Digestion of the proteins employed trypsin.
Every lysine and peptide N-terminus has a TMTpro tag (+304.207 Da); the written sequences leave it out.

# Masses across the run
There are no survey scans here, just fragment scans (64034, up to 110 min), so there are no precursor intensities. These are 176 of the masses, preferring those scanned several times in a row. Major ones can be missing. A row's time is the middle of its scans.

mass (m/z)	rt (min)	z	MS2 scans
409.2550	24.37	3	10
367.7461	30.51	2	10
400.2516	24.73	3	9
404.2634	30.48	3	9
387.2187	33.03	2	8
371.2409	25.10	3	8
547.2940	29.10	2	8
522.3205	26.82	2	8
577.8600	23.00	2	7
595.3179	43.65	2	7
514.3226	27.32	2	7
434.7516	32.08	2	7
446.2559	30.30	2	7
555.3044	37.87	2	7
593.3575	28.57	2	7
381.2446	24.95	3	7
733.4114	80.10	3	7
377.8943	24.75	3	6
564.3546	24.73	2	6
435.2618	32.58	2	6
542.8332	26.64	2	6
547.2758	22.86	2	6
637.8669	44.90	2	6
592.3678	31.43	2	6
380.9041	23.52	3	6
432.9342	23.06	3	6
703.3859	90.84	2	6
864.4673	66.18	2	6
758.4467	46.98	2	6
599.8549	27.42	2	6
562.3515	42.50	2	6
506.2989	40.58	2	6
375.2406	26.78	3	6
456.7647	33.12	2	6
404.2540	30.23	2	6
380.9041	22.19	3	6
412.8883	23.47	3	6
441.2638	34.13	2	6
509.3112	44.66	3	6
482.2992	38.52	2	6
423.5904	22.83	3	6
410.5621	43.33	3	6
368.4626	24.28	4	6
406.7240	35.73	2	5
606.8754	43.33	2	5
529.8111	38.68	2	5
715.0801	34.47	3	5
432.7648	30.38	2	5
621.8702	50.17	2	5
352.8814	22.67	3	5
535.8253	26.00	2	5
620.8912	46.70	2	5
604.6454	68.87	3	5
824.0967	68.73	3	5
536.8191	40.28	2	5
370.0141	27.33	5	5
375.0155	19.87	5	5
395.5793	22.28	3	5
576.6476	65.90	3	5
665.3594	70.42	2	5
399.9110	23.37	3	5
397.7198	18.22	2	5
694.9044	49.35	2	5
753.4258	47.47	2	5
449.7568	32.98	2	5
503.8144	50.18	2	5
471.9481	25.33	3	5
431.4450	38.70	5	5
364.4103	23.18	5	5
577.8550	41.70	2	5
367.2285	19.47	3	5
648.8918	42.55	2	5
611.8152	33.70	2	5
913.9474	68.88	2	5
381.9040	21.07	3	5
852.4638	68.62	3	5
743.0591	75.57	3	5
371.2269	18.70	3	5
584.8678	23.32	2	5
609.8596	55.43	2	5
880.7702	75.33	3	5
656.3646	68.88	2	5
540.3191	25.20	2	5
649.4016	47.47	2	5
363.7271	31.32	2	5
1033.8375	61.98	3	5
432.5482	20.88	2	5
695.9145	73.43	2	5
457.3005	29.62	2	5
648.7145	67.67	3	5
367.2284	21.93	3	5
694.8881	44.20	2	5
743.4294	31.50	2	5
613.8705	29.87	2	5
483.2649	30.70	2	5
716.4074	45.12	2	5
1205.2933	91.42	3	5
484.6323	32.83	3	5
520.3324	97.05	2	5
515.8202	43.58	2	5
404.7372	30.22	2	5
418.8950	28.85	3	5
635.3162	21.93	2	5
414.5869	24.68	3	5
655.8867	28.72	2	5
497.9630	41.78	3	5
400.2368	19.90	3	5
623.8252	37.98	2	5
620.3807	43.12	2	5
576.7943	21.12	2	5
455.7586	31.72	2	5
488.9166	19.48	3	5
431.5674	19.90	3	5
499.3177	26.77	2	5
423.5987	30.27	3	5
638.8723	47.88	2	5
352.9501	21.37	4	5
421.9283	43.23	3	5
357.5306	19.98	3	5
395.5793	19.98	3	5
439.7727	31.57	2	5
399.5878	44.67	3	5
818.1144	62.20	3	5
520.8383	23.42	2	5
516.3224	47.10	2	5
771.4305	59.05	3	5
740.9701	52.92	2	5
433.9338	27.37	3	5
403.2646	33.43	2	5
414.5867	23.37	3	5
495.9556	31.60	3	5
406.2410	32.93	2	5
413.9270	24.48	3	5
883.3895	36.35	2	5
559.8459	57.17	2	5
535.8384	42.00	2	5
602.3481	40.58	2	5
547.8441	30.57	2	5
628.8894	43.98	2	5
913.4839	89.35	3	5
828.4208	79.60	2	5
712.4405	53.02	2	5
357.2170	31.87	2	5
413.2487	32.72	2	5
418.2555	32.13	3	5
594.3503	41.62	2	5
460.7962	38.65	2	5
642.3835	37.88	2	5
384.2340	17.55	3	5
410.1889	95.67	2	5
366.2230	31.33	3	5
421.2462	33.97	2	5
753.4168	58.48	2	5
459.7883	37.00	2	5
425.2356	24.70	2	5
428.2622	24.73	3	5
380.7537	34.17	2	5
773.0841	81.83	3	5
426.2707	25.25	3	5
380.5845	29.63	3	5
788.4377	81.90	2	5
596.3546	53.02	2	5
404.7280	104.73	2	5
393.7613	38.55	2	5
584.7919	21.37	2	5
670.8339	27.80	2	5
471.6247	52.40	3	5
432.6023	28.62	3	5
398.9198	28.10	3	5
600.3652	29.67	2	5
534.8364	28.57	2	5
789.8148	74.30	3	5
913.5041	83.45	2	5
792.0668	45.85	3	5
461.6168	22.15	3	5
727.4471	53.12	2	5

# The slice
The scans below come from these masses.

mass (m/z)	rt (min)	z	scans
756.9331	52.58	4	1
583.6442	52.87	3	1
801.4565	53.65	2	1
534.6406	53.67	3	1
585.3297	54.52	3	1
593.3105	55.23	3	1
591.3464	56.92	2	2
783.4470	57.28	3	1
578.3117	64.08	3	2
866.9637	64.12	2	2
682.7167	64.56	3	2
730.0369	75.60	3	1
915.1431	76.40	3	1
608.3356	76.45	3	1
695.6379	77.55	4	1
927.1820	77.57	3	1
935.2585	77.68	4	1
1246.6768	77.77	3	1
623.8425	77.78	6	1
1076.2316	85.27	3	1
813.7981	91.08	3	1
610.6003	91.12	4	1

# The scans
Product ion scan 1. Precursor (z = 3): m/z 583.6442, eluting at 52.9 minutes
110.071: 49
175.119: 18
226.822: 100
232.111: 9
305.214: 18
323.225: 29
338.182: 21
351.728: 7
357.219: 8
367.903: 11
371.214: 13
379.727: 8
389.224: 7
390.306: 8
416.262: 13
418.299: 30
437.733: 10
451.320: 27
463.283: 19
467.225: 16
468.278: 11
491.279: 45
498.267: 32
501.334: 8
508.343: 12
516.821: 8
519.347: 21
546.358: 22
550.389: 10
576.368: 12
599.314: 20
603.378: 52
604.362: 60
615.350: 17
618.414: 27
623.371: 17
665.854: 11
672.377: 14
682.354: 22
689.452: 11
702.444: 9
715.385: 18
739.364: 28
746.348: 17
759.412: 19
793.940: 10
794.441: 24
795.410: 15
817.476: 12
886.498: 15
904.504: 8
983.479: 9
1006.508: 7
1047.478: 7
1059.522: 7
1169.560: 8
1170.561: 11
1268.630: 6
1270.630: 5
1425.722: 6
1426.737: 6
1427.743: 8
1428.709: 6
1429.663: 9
Ranked matches:
1. LQGVDSVM[Oxidation]TPPER, probability 99%
Interpreted peaks: y1 = 175.119, y4 = 498.267, y5 = 599.314, y6 = 746.348, y9 = 1047.478, b1 = 418.299, b2 = 546.358, b3 = 603.378, b4 = 702.444, b5 = 817.476, b6 = 904.504, y6-64 = 682.354, y9-64 = 983.479, b6-18 = 886.498, b11-18 = 1427.743, a1 = 390.306, whole tag = 305.214
Further peaks fit a co-eluting peptide: ITVAGGGESGQAGAIR [z=3] - y4 = 416.262, b2 = 519.347, b3 = 618.414, y7 = 672.377, b4 = 689.452, y8 = 759.412, y12 = 1059.522

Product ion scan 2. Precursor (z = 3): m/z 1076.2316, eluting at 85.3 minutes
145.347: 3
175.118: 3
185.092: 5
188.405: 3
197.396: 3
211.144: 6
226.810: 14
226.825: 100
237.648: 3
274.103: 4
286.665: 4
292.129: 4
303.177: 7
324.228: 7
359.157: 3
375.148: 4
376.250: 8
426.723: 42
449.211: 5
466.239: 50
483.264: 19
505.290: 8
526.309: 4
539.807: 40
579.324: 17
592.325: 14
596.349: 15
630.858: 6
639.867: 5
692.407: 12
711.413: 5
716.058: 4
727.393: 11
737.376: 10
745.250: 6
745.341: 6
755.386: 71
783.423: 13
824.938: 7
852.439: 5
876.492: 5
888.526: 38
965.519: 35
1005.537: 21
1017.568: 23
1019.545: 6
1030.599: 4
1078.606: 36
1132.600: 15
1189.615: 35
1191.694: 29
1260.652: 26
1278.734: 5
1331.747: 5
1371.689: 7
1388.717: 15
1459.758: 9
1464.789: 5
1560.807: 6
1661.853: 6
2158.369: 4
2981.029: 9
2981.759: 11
Ranked matches:
1. AESYPLLLSADTTTAQAGDEPVLIYQR, probability 99%
Interpreted peaks: y1 = 175.118, y2 = 303.177, y3 = 466.239, y4 = 579.324, y5 = 692.407, y7 = 888.526, y8 = 1017.568, y9 = 1132.600, y10 = 1189.615, y11 = 1260.652, y12 = 1388.717, y13 = 1459.758, y14 = 1560.807, y15 = 1661.853, b1 = 376.250, b2 = 505.290, b3 = 592.325, b4 = 755.386, b5 = 852.439, b6 = 965.519, b7 = 1078.606, b8 = 1191.694, b9 = 1278.734, b11 = 1464.789, y3-17 = 449.211, y12-17 = 1371.689, b4-18 = 737.376, b10-18 = 1331.747, a4 = 727.393, int. PL = 211.144, int. SAD = 274.103, int. YQ = 292.129, int. PLL = 324.228, int. SADT = 375.148

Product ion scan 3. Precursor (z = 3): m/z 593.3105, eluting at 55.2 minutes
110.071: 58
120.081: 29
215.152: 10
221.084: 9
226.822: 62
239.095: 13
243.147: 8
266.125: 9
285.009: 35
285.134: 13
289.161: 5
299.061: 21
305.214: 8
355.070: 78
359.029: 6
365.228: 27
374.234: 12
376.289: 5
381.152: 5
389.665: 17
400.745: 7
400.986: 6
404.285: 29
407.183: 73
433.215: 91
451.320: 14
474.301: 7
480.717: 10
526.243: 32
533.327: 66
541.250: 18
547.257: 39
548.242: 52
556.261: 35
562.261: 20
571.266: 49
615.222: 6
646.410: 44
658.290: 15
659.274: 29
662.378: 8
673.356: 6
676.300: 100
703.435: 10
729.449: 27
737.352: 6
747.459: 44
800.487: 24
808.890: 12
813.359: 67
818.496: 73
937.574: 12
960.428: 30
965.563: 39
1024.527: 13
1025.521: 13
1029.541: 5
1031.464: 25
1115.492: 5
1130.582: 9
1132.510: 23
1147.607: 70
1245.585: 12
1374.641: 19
Ranked matches:
1. VELTAFHQDGSNR, probability 99%
Interpreted peaks: y2 = 289.161, y4 = 433.215, y5 = 548.242, y6 = 676.300, y7 = 813.359, y7^2 = 407.183, y8 = 960.428, y8^2 = 480.717, y9 = 1031.464, y10 = 1132.510, y11 = 1245.585, y12 = 1374.641, b1 = 404.285, b2 = 533.327, b3 = 646.410, b4 = 747.459, b5 = 818.496, b6 = 965.563, b9^2 = 673.356, y6-18 = 658.290, y6-17 = 659.274, y10-17 = 1115.492, b4-18 = 729.449, b5-18 = 800.487, a1 = 376.289, a6 = 937.574, int. HQ = 266.125, int. FH = 285.134, int. HQD = 381.152, immonium H = 110.071, immonium F = 120.081, whole tag = 305.214

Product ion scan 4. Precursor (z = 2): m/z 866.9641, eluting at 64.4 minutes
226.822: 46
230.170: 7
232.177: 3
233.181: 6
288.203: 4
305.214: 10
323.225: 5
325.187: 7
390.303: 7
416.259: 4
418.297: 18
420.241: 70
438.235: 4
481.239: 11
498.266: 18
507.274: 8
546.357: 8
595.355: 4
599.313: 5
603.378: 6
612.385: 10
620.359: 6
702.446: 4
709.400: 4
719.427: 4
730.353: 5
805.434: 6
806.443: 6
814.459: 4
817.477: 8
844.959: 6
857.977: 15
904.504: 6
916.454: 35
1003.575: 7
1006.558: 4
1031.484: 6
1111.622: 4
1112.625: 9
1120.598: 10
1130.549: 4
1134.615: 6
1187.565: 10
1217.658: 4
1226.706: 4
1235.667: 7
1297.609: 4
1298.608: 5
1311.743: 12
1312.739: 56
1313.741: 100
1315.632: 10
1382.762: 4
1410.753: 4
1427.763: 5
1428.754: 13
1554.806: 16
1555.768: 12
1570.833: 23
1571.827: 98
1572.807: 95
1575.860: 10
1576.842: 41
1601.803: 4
Relative to scan 1, this peptide measures about 16.00 Da lighter. Shared peaks include scan 1's b1, b2, b3, b4, b5, b6, y4 and y5. Shifted by that mass: scan 1's y6 to 730.353, y9 to 1031.484.
Ranked matches:
1. LQGVDSVMTPPER, probability 99%
Interpreted peaks: y4 = 498.266, y5 = 599.313, y6 = 730.353, y8 = 916.454, y9 = 1031.484, y10 = 1130.549, y11 = 1187.565, y12 = 1315.632, b1 = 418.297, b2 = 546.357, b3 = 603.378, b4 = 702.446, b5 = 817.477, b6 = 904.504, b7 = 1003.575, b8 = 1134.615, b9 = 1235.667, y4-17 = 481.239, y12-18 = 1297.609, y12-17 = 1298.608, b9-18 = 1217.658, a1 = 390.303, whole tag = 305.214

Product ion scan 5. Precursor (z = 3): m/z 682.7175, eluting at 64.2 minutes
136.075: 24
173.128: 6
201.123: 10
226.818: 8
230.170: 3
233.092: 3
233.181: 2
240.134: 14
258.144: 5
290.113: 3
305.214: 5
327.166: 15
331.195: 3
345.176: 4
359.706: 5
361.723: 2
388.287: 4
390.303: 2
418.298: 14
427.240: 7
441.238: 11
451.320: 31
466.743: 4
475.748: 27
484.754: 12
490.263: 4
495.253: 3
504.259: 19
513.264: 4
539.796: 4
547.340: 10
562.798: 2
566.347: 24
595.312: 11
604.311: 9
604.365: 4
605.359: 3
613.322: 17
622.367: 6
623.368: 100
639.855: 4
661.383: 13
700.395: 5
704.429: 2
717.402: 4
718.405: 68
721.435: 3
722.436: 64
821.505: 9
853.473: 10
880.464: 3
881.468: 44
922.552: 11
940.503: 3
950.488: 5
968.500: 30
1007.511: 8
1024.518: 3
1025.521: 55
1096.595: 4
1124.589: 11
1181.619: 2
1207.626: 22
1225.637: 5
Ranked matches:
1. IEGGGYSGVTVVGDK, probability 99%
Interpreted peaks: y1 = 451.320, y2 = 566.347, y3 = 623.368, y4 = 722.436, y4^2 = 361.723, y5 = 821.505, y6 = 922.552, b1 = 418.298, b2 = 547.340, b3 = 604.365, b4 = 661.383, b5 = 718.405, b6 = 881.468, b7 = 968.500, b8 = 1025.521, b9 = 1124.589, b10 = 1225.637, y3-18 = 605.359, y4-18 = 704.429, b5-18 = 700.395, b7-18 = 950.488, b8-18 = 1007.511, b10-18 = 1207.626, a1 = 390.303, a6 = 853.473, a7 = 940.503, a9 = 1096.595, int. VT-28 = 173.128, int. VT = 201.123, int. GVT-18 = 240.134, int. GVT = 258.144, int. SGVT = 345.176, immonium Y = 136.075, whole tag = 305.214

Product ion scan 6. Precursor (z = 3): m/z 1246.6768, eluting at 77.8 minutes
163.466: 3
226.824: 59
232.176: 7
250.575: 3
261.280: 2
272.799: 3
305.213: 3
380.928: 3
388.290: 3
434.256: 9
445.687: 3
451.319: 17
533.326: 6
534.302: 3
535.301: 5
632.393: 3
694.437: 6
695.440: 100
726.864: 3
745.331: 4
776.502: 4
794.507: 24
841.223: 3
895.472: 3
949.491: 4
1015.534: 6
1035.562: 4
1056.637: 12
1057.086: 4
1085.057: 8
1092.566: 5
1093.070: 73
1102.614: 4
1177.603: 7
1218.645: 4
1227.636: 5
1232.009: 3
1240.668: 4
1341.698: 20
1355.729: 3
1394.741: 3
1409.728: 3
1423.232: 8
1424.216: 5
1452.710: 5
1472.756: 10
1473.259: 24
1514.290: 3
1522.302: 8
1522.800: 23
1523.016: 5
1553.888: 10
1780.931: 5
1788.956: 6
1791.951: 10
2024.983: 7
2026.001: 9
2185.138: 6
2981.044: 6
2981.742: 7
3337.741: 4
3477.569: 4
Ranked matches:
1. EVVEQEYRDQGKDPATLDYVVPFK, probability 99%
Interpreted peaks: y1 = 451.319, y3 = 695.440, y4 = 794.507, y6 = 1056.637, y11 = 1553.888, b1 = 434.256, b2 = 533.326, b3 = 632.393, b9 = 1452.710, b9^2 = 726.864, b12^2 = 1035.562, b13 = 2185.138, b13^2 = 1093.070, b16^2 = 1227.636, b18^2 = 1341.698, b19^2 = 1423.232, b20^2 = 1472.756, b21^2 = 1522.302, y4-18 = 776.502, b16-18^2 = 1218.645, precursor-18^3 = 1240.668, whole tag = 305.213, b20^2+i = 1473.259, b21^2+i = 1522.800

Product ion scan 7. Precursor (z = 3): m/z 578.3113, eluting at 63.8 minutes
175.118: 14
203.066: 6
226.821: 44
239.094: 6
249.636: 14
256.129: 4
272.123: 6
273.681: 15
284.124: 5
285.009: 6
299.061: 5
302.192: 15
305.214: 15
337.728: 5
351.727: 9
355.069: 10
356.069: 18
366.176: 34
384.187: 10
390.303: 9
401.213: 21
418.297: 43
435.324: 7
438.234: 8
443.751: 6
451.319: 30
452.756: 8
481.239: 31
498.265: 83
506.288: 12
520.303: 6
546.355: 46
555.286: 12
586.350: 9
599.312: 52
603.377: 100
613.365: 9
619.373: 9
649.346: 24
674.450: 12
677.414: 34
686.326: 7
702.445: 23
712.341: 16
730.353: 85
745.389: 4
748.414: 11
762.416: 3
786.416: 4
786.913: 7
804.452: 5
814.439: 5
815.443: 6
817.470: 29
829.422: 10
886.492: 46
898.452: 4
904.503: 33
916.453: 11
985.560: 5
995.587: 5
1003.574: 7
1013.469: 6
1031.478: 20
The same neutral mass as scan 4, at another charge. Recurring here: that scan's b5, b6, b7, y4, y5, y6, y8 and y9.
Ranked matches:
1. LQGVDSVMTPPER, probability 99%
Interpreted peaks: y1 = 175.118, y3 = 401.213, y4 = 498.265, y4^2 = 249.636, y5 = 599.312, y6 = 730.353, y7 = 829.422, y8 = 916.453, y9 = 1031.478, b1 = 418.297, b2 = 546.355, b3 = 603.377, b4 = 702.445, b5 = 817.470, b6 = 904.503, b7 = 1003.574, y3-17 = 384.187, y4-17 = 481.239, y6-18 = 712.341, y9-18 = 1013.469, b3-17 = 586.350, b6-18 = 886.492, b7-18 = 985.560, a1 = 390.303, a4 = 674.450, int. DS = 203.066, int. GVD = 272.123, whole tag = 305.214

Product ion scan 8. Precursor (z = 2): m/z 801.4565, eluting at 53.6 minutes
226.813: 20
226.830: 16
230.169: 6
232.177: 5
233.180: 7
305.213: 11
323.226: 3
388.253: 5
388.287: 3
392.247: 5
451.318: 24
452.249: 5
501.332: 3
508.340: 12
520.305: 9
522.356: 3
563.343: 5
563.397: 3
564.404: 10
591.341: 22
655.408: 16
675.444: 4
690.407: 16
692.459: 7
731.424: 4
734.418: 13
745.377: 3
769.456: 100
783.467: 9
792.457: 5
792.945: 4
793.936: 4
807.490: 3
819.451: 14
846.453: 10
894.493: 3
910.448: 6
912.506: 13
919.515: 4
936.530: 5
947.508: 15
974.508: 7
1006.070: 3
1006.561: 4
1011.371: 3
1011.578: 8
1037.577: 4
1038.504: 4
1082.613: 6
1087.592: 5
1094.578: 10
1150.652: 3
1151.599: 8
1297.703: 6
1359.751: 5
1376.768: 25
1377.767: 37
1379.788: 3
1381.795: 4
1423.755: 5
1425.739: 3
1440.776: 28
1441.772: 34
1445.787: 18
Ranked matches:
1. SQAVEQFGK, probability 99%
Interpreted peaks: y1 = 451.318, y2 = 508.340, y3 = 655.408, y4 = 783.467, y5 = 912.506, y6 = 1011.578, y7 = 1082.613, b1 = 392.247, b2 = 520.305, b3 = 591.341, b4 = 690.407, b5 = 819.451, b6 = 947.508, b7 = 1094.578, b8 = 1151.599, y5-18 = 894.493, a3 = 563.343, a6 = 919.515, precursor-18^2 = 792.457, precursor-17^2 = 792.945, whole tag = 305.213

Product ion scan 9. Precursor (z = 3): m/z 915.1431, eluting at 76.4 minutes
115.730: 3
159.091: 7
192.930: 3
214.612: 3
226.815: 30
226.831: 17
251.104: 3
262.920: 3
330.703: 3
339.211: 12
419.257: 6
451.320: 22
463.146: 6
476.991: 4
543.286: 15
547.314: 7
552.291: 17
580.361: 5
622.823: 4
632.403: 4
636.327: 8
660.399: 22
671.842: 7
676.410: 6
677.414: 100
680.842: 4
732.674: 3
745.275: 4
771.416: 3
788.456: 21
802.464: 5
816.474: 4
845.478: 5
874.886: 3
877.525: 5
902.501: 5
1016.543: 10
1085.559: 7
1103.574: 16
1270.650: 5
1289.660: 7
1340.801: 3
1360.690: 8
Ranked matches:
1. NAGLQGGNSWAIYDDSLPEK, probability 99%
Interpreted peaks: y1 = 451.320, y2 = 580.361, y3 = 677.414, y3^2 = 339.211, y5 = 877.525, y8 = 1270.650, b1 = 419.257, b3 = 547.314, b4 = 660.399, b5 = 788.456, b6 = 845.478, b7 = 902.501, b8 = 1016.543, b9 = 1103.574, b10 = 1289.660, b11 = 1360.690, b9-18 = 1085.559, a4 = 632.403, immonium W = 159.091

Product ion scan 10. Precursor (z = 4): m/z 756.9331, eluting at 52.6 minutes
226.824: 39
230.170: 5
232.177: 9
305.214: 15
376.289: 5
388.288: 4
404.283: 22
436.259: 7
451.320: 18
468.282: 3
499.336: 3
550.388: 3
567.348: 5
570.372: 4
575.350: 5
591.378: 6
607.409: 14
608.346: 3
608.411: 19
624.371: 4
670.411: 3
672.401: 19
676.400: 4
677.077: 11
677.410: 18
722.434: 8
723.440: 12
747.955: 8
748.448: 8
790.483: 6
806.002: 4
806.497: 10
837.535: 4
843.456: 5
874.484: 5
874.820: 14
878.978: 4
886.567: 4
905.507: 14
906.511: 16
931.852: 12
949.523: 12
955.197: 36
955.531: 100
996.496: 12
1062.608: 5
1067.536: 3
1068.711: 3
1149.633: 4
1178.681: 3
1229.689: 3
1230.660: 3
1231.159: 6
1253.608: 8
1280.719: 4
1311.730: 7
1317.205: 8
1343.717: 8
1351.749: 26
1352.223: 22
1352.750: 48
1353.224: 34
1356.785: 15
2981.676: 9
Ranked matches:
1. VYGGEADAADKAEAANKK, probability 99%
Interpreted peaks: y1 = 451.320, y3^2 = 499.336, y4 = 1068.711, y5^2 = 570.372, y7^2 = 670.411, y8^2 = 886.567, y8^3 = 591.378, y11^3 = 677.077, y16^2 = 1229.689, y17^3 = 874.484, b1 = 404.283, b2 = 567.348, b3 = 624.371, b7 = 996.496, b8 = 1067.536, b10 = 1253.608, b11^2 = 843.456, b12^2 = 878.978, a1 = 376.289, whole tag = 305.214, y11^3+i = 677.410, y17^3+i = 874.820

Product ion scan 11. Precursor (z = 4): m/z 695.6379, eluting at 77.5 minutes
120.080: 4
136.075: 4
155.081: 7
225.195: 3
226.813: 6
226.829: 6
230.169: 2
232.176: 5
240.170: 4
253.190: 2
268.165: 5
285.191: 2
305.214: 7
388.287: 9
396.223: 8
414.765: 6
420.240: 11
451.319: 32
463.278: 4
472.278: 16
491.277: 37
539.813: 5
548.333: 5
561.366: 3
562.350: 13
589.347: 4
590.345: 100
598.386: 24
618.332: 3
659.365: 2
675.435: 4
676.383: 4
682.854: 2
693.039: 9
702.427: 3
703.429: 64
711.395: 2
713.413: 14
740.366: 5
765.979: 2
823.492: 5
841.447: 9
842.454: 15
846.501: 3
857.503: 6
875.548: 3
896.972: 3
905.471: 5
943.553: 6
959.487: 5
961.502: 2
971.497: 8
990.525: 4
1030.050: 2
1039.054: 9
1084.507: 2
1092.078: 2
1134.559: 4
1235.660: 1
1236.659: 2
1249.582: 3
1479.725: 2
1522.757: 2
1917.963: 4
Ranked matches:
1. DAVIPGLQKDYEEDFK, probability 50%
2. DAVIPGIQKDYEEDFK, probability 50%
Interpreted peaks, assuming the first: y1 = 451.319, y2 = 598.386, y3 = 713.413, y4 = 842.454, y5 = 971.497, y6 = 1134.559, y7 = 1249.582, y8^2 = 841.447, y9^2 = 905.471, y11^2 = 990.525, y12^2 = 1039.054, y12^3 = 693.039, b1 = 420.240, b2 = 491.277, b3 = 590.345, b4 = 703.429, b6 = 857.503, b9^2 = 765.979, b10^2 = 823.492, y12-18^2 = 1030.050, a2 = 463.278, a3 = 562.350, a4 = 675.435, int. PG = 155.081, int. IPG = 268.165, int. PGLQ = 396.223, int. KD = 548.333, int. QK = 561.366, int. KDY = 711.395, int. PGLQKD = 943.553, immonium F = 120.080, immonium Y = 136.075, whole tag = 305.214

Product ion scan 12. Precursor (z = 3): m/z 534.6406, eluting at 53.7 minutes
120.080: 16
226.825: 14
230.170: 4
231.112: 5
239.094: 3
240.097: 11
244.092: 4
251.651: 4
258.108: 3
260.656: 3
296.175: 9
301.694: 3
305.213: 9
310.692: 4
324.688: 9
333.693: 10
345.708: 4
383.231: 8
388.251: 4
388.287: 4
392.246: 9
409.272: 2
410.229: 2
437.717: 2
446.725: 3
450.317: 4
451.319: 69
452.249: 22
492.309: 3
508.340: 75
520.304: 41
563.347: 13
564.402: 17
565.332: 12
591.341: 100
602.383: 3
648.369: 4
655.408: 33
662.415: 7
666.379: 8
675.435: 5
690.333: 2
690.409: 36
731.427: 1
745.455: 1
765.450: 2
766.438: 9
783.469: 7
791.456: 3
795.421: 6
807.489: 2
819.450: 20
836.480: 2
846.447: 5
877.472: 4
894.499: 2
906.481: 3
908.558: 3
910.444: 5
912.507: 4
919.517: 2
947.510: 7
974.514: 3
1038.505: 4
Same neutral mass as scan 8, at another charge and at about the same time. Recurring here: scan 8's b4, b5, b6, y1, y2, y3, y4 and y5.
Ranked matches:
1. SQAVEQFGK, probability 99%
Interpreted peaks: y1 = 451.319, y2 = 508.340, y3 = 655.408, y4 = 783.469, y5 = 912.507, b1 = 392.246, b2 = 520.304, b3 = 591.341, b4 = 690.409, b5 = 819.450, b6 = 947.510, y4-17 = 766.438, y5-18 = 894.499, a2 = 492.309, a3 = 563.347, a4 = 662.415, a5 = 791.456, a6 = 919.517, int. EQ-18 = 240.097, int. EQ = 258.108, immonium F = 120.080, whole tag = 305.213

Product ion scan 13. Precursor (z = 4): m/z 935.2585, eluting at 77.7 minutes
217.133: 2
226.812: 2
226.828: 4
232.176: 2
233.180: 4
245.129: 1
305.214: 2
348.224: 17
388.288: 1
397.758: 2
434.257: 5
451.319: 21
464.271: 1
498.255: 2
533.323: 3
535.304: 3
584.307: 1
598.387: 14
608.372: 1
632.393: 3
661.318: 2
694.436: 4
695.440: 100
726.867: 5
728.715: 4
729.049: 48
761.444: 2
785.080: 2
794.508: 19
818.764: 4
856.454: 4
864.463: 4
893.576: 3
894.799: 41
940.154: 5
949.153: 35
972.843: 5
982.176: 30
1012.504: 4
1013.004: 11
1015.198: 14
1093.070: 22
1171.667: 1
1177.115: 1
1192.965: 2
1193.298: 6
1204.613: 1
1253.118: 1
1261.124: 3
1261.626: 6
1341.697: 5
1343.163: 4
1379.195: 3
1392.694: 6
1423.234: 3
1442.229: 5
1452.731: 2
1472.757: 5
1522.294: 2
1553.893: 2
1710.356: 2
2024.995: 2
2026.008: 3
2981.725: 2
The same neutral mass as scan 6, at another charge and at about the same time. Recurring here: that scan's b18^2, b19^2, b20^2, b21^2, y1, y3, y4 and y11.
Ranked matches:
1. EVVEQEYRDQGKDPATLDYVVPFK, probability 99%
Interpreted peaks: y1 = 451.319, y2 = 598.387, y3 = 695.440, y3^2 = 348.224, y4 = 794.508, y4^2 = 397.758, y5 = 893.576, y7 = 1171.667, y11 = 1553.893, b1 = 434.257, b2 = 533.323, b3 = 632.393, b9 = 1452.731, b9^2 = 726.867, b13^2 = 1093.070, b13^3 = 729.049, b15^2 = 1177.115, b15^3 = 785.080, b16^3 = 818.764, b17^3 = 856.454, b18^2 = 1341.697, b18^3 = 894.799, b19^2 = 1423.234, b19^3 = 949.153, b20^2 = 1472.757, b20^3 = 982.176, b21^2 = 1522.294, b21^3 = 1015.198, int. PF-28 = 217.133, int. PF = 245.129, int. PATLD = 498.255, int. PATLDY = 661.318, whole tag = 305.214

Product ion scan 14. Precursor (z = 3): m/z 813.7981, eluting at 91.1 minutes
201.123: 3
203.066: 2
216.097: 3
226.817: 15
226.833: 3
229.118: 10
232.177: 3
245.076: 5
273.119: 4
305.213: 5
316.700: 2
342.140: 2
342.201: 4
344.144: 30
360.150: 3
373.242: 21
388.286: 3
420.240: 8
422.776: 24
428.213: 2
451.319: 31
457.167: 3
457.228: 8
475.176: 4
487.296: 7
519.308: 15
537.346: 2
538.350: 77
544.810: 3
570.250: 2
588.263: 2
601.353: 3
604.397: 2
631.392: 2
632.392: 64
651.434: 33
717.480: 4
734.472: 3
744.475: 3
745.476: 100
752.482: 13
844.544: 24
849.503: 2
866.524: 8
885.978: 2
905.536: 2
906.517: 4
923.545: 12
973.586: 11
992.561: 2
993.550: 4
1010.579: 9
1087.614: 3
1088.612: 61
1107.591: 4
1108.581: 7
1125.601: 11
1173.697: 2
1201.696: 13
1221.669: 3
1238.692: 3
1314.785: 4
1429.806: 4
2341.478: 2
Ranked matches:
1. DVLIVEDIIDSGNTLSK, probability 99%
Interpreted peaks: y1 = 451.319, y2 = 538.350, y3 = 651.434, y4 = 752.482, y5 = 866.524, y6 = 923.545, y7 = 1010.579, y8 = 1125.601, y9 = 1238.692, b1 = 420.240, b2 = 519.308, b3 = 632.392, b4 = 745.476, b5 = 844.544, b6 = 973.586, b7 = 1088.612, b8 = 1201.696, b9 = 1314.785, b10 = 1429.806, y4-18 = 734.472, y5-17 = 849.503, y6-18 = 905.536, y6-17 = 906.517, y7-18 = 992.561, y7-17 = 993.550, y8-18 = 1107.591, y8-17 = 1108.581, y9-17 = 1221.669, a3 = 604.397, a4 = 717.480, a8 = 1173.697, int. LS = 201.123, int. DS = 203.066, int. NT = 216.097, int. VE = 229.118, int. ED = 245.076, int. GNT = 273.119, int. IVE = 342.201, int. VED = 344.144, int. SGNT = 360.150, int. IVED = 457.228, whole tag = 305.213

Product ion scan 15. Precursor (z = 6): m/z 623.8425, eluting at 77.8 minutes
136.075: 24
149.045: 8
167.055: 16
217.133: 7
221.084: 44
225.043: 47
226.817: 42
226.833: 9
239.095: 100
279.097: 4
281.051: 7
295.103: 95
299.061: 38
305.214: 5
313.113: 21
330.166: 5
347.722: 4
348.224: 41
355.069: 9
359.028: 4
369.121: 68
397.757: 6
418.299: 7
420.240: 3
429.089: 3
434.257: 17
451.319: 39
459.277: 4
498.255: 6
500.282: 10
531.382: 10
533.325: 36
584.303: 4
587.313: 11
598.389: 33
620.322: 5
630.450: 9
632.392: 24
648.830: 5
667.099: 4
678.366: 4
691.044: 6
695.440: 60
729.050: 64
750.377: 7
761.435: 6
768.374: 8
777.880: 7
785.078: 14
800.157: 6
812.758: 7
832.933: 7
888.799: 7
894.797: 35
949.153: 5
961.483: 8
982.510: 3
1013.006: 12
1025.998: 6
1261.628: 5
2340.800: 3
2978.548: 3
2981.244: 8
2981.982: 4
The same neutral mass as scan 6, at another charge and at about the same time. Recurring here: scan 6's b1, b2, b3, y1 and y3.
Ranked matches:
1. EVVEQEYRDQGKDPATLDYVVPFK, probability 99%
Interpreted peaks: y1 = 451.319, y2 = 598.389, y3 = 695.440, y3^2 = 348.224, y4^2 = 397.757, b1 = 434.257, b2 = 533.325, b3 = 632.392, b4 = 761.435, b13^3 = 729.050, b15^3 = 785.078, b18^3 = 894.797, b19^3 = 949.153, int. TLD = 330.166, int. PATLD = 498.255, immonium Y = 136.075, whole tag = 305.214

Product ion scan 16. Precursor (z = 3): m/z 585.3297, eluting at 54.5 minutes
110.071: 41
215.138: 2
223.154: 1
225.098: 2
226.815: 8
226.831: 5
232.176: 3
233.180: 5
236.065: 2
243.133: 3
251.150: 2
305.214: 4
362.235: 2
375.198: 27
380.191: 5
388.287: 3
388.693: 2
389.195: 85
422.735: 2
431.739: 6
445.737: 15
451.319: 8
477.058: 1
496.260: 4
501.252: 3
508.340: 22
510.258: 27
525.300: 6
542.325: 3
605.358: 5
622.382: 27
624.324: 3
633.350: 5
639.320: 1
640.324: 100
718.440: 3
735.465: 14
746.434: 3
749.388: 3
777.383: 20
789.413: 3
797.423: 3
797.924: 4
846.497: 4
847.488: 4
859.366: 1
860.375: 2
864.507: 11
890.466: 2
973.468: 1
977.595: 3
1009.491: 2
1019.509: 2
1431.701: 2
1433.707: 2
Ranked matches:
1. GYDHLELNGK, probability 99%
Interpreted peaks: y1 = 451.319, y2 = 508.340, y3 = 622.382, y4 = 735.465, y5 = 864.507, y6 = 977.595, b1 = 362.235, b2 = 525.300, b3 = 640.324, b4 = 777.383, b4^2 = 389.195, b5 = 890.466, b5^2 = 445.737, b6 = 1019.509, b6^2 = 510.258, y3-17 = 605.358, y4-17 = 718.440, y5-18 = 846.497, y5-17 = 847.488, b4-18^2 = 380.191, b6-18^2 = 501.252, a4 = 749.388, int. LE-28 = 215.138, int. HL-28 = 223.154, int. LE = 243.133, int. HL = 251.150, immonium H = 110.071, whole tag = 305.214

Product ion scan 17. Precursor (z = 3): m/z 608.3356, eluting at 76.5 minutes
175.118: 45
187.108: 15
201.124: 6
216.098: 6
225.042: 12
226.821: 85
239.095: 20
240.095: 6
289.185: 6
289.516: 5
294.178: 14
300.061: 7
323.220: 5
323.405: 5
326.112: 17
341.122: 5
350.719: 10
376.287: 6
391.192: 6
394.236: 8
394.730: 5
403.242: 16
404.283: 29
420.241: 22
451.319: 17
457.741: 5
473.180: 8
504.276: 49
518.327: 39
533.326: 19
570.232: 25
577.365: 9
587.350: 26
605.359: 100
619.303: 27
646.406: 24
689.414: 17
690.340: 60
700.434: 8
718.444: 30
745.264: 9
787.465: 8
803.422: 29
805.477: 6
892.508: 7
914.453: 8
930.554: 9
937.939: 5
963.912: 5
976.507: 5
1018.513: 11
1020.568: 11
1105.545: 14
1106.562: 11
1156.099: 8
Ranked matches:
1. VNSLSSQIADLTDR, probability 90%
Interpreted peaks: y1 = 175.118, y3 = 391.192, y4 = 504.276, y5 = 619.303, y6 = 690.340, y7 = 803.422, y9 = 1018.513, y10 = 1105.545, b1 = 404.283, b2 = 518.327, b3 = 605.359, b4 = 718.444, b5 = 805.477, b6 = 892.508, b7 = 1020.568, y8-17 = 914.453, b3-18 = 587.350, b4-18 = 700.434, b5-18 = 787.465, a1 = 376.287, a3 = 577.365, int. SL = 201.124, int. SQ = 216.098

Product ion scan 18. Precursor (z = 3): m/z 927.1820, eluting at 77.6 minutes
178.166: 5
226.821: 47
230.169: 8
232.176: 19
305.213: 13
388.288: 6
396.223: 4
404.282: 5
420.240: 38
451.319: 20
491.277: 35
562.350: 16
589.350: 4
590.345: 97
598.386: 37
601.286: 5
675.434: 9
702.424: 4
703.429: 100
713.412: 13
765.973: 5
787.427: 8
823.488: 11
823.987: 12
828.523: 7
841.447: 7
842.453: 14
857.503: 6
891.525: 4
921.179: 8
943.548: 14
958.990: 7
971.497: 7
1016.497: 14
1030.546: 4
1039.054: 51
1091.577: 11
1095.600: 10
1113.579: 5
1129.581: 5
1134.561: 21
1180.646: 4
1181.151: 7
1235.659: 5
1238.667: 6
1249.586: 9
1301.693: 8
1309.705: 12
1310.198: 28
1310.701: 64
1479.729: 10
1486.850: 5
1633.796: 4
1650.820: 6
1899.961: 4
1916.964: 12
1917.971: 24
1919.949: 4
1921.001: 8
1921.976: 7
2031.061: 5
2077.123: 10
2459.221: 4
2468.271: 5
Ranked matches:
1. DAVIPGLQKDYEEDFK, probability 50%
2. DAVIPGIQKDYEEDFK, probability 50%
Interpreted peaks, assuming the first: y1 = 451.319, y2 = 598.386, y3 = 713.412, y4 = 842.453, y5 = 971.497, y6 = 1134.561, y7 = 1249.586, y8^2 = 841.447, y12^2 = 1039.054, y13^2 = 1095.600, y15^2 = 1180.646, b1 = 420.240, b2 = 491.277, b3 = 590.345, b4 = 703.429, b6 = 857.503, b9^2 = 765.973, b10^2 = 823.488, b14^2 = 1091.577, y12-17^2 = 1030.546, a3 = 562.350, a4 = 675.434, precursor-18^3 = 921.179, int. PGLQ = 396.223, int. PGLQK = 828.523, int. PGLQKD = 943.548, whole tag = 305.213, b10^2+i = 823.987, y15^2+i = 1181.151

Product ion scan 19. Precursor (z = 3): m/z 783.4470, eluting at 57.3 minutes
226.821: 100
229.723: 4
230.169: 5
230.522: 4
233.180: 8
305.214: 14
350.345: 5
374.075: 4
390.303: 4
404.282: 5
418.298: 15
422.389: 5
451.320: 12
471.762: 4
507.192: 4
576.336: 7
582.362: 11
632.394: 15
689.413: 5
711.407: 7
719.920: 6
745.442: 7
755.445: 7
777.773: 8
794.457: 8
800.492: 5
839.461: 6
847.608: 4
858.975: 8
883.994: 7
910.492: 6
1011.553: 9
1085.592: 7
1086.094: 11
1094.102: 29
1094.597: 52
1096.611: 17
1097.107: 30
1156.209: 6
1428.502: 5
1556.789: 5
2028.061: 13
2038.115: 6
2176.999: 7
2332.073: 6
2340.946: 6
Ranked matches:
1. LVDESGKTAQEMK, probability 99%
Interpreted peaks: y1 = 451.320, y2 = 582.362, y3 = 711.407, y4 = 839.461, y5 = 910.492, y6 = 1011.553, y9^2 = 794.457, y10^2 = 858.975, b1 = 418.298, b3 = 632.394, b8^2 = 719.920, b9^2 = 755.445, b11^2 = 883.994, a1 = 390.303, precursor-17^3 = 777.773, whole tag = 305.214

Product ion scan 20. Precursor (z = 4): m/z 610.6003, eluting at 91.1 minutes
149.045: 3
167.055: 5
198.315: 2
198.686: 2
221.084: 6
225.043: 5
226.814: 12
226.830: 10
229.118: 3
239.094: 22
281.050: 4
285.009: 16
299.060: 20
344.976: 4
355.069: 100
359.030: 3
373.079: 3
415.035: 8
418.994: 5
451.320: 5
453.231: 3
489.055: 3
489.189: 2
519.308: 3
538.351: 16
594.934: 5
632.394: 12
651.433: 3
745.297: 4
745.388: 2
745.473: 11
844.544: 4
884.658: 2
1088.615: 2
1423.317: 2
Same neutral mass as scan 14, in a different charge state and at about the same time. Recurring here: that scan's b2, b3, b4, b5, b7, y1, y2 and y3.
Ranked matches:
1. DVLIVEDIIDSGNTLSK, probability 99%
Interpreted peaks: y1 = 451.320, y2 = 538.351, y3 = 651.433, b2 = 519.308, b3 = 632.394, b4 = 745.473, b5 = 844.544, b7 = 1088.615

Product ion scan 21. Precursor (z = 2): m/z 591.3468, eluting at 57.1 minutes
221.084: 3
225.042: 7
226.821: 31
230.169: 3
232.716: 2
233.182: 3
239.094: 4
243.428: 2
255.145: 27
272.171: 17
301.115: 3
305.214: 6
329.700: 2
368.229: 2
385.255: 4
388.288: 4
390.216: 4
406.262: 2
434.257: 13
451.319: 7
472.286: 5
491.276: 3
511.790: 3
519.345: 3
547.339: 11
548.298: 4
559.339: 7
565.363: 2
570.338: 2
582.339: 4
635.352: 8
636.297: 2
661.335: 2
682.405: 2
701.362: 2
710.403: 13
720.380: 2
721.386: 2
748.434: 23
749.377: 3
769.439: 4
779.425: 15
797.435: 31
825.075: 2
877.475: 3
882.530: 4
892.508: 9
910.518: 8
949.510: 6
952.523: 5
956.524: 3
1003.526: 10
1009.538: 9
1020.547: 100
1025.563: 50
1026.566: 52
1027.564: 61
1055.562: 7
Ranked matches:
1. EIYSIPR, probability 99%
Interpreted peaks: y2 = 272.171, y3 = 385.255, y4 = 472.286, y5 = 635.352, y6 = 748.434, b1 = 434.257, b2 = 547.339, b3 = 710.403, b4 = 797.435, b5 = 910.518, y2-17 = 255.145, y3-17 = 368.229, b4-18 = 779.425, b5-18 = 892.508, a1 = 406.262, a2 = 519.345, a3 = 682.405, a4 = 769.439, a5 = 882.530, precursor-18^2 = 582.339, whole tag = 305.214

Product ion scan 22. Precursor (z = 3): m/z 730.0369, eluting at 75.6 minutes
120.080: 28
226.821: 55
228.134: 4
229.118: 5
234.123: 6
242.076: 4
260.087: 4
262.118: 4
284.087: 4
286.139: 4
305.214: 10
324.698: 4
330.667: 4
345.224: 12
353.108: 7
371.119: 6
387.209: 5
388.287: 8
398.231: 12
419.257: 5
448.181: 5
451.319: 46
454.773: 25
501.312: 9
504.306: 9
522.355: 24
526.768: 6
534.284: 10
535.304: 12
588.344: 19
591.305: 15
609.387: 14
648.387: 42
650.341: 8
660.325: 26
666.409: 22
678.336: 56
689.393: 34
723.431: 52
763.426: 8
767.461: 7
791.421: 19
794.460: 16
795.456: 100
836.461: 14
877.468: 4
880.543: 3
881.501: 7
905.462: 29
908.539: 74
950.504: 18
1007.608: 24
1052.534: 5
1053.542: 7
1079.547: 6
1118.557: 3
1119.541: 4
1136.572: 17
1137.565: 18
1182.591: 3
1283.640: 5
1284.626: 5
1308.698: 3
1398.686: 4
Ranked matches:
1. NDGSINFGENFTSGVGLR, probability 99%
Interpreted peaks: y3 = 345.224, y5 = 501.312, y6 = 588.344, y7 = 689.393, y8 = 836.461, y9 = 950.504, y10 = 1079.547, y11 = 1136.572, y12 = 1283.640, b1 = 419.257, b2 = 534.284, b3 = 591.305, b4 = 678.336, b5 = 791.421, b6 = 905.462, b7 = 1052.534, y11-18 = 1118.557, y11-17 = 1119.541, b4-18 = 660.325, a4 = 650.341, a5 = 763.426, a6 = 877.468, int. DGS-18 = 242.076, int. DGS = 260.087, int. NFGE = 448.181, immonium F = 120.080, whole tag = 305.214

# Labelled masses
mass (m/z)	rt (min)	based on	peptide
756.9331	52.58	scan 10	VYGGEADAADKAEAANKK
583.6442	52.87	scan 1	LQGVDSVM[Oxidation]TPPER
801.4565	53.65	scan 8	SQAVEQFGK
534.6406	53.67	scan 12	SQAVEQFGK
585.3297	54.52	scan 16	GYDHLELNGK
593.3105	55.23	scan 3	VELTAFHQDGSNR
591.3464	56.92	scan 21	EIYSIPR
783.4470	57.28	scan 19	LVDESGKTAQEMK
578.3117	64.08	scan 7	LQGVDSVMTPPER
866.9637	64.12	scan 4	LQGVDSVMTPPER
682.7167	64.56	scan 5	IEGGGYSGVTVVGDK
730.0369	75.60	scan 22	NDGSINFGENFTSGVGLR
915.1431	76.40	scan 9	NAGLQGGNSWAIYDDSLPEK
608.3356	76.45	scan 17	VNSLSSQIADLTDR
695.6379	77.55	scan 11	DAVIPGLQKDYEEDFK (I or L uncertain)
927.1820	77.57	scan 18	DAVIPGLQKDYEEDFK (I or L uncertain)
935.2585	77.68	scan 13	EVVEQEYRDQGKDPATLDYVVPFK
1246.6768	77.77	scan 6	EVVEQEYRDQGKDPATLDYVVPFK
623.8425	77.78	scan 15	EVVEQEYRDQGKDPATLDYVVPFK
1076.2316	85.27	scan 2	AESYPLLLSADTTTAQAGDEPVLIYQR
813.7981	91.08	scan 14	DVLIVEDIIDSGNTLSK
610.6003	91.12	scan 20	DVLIVEDIIDSGNTLSK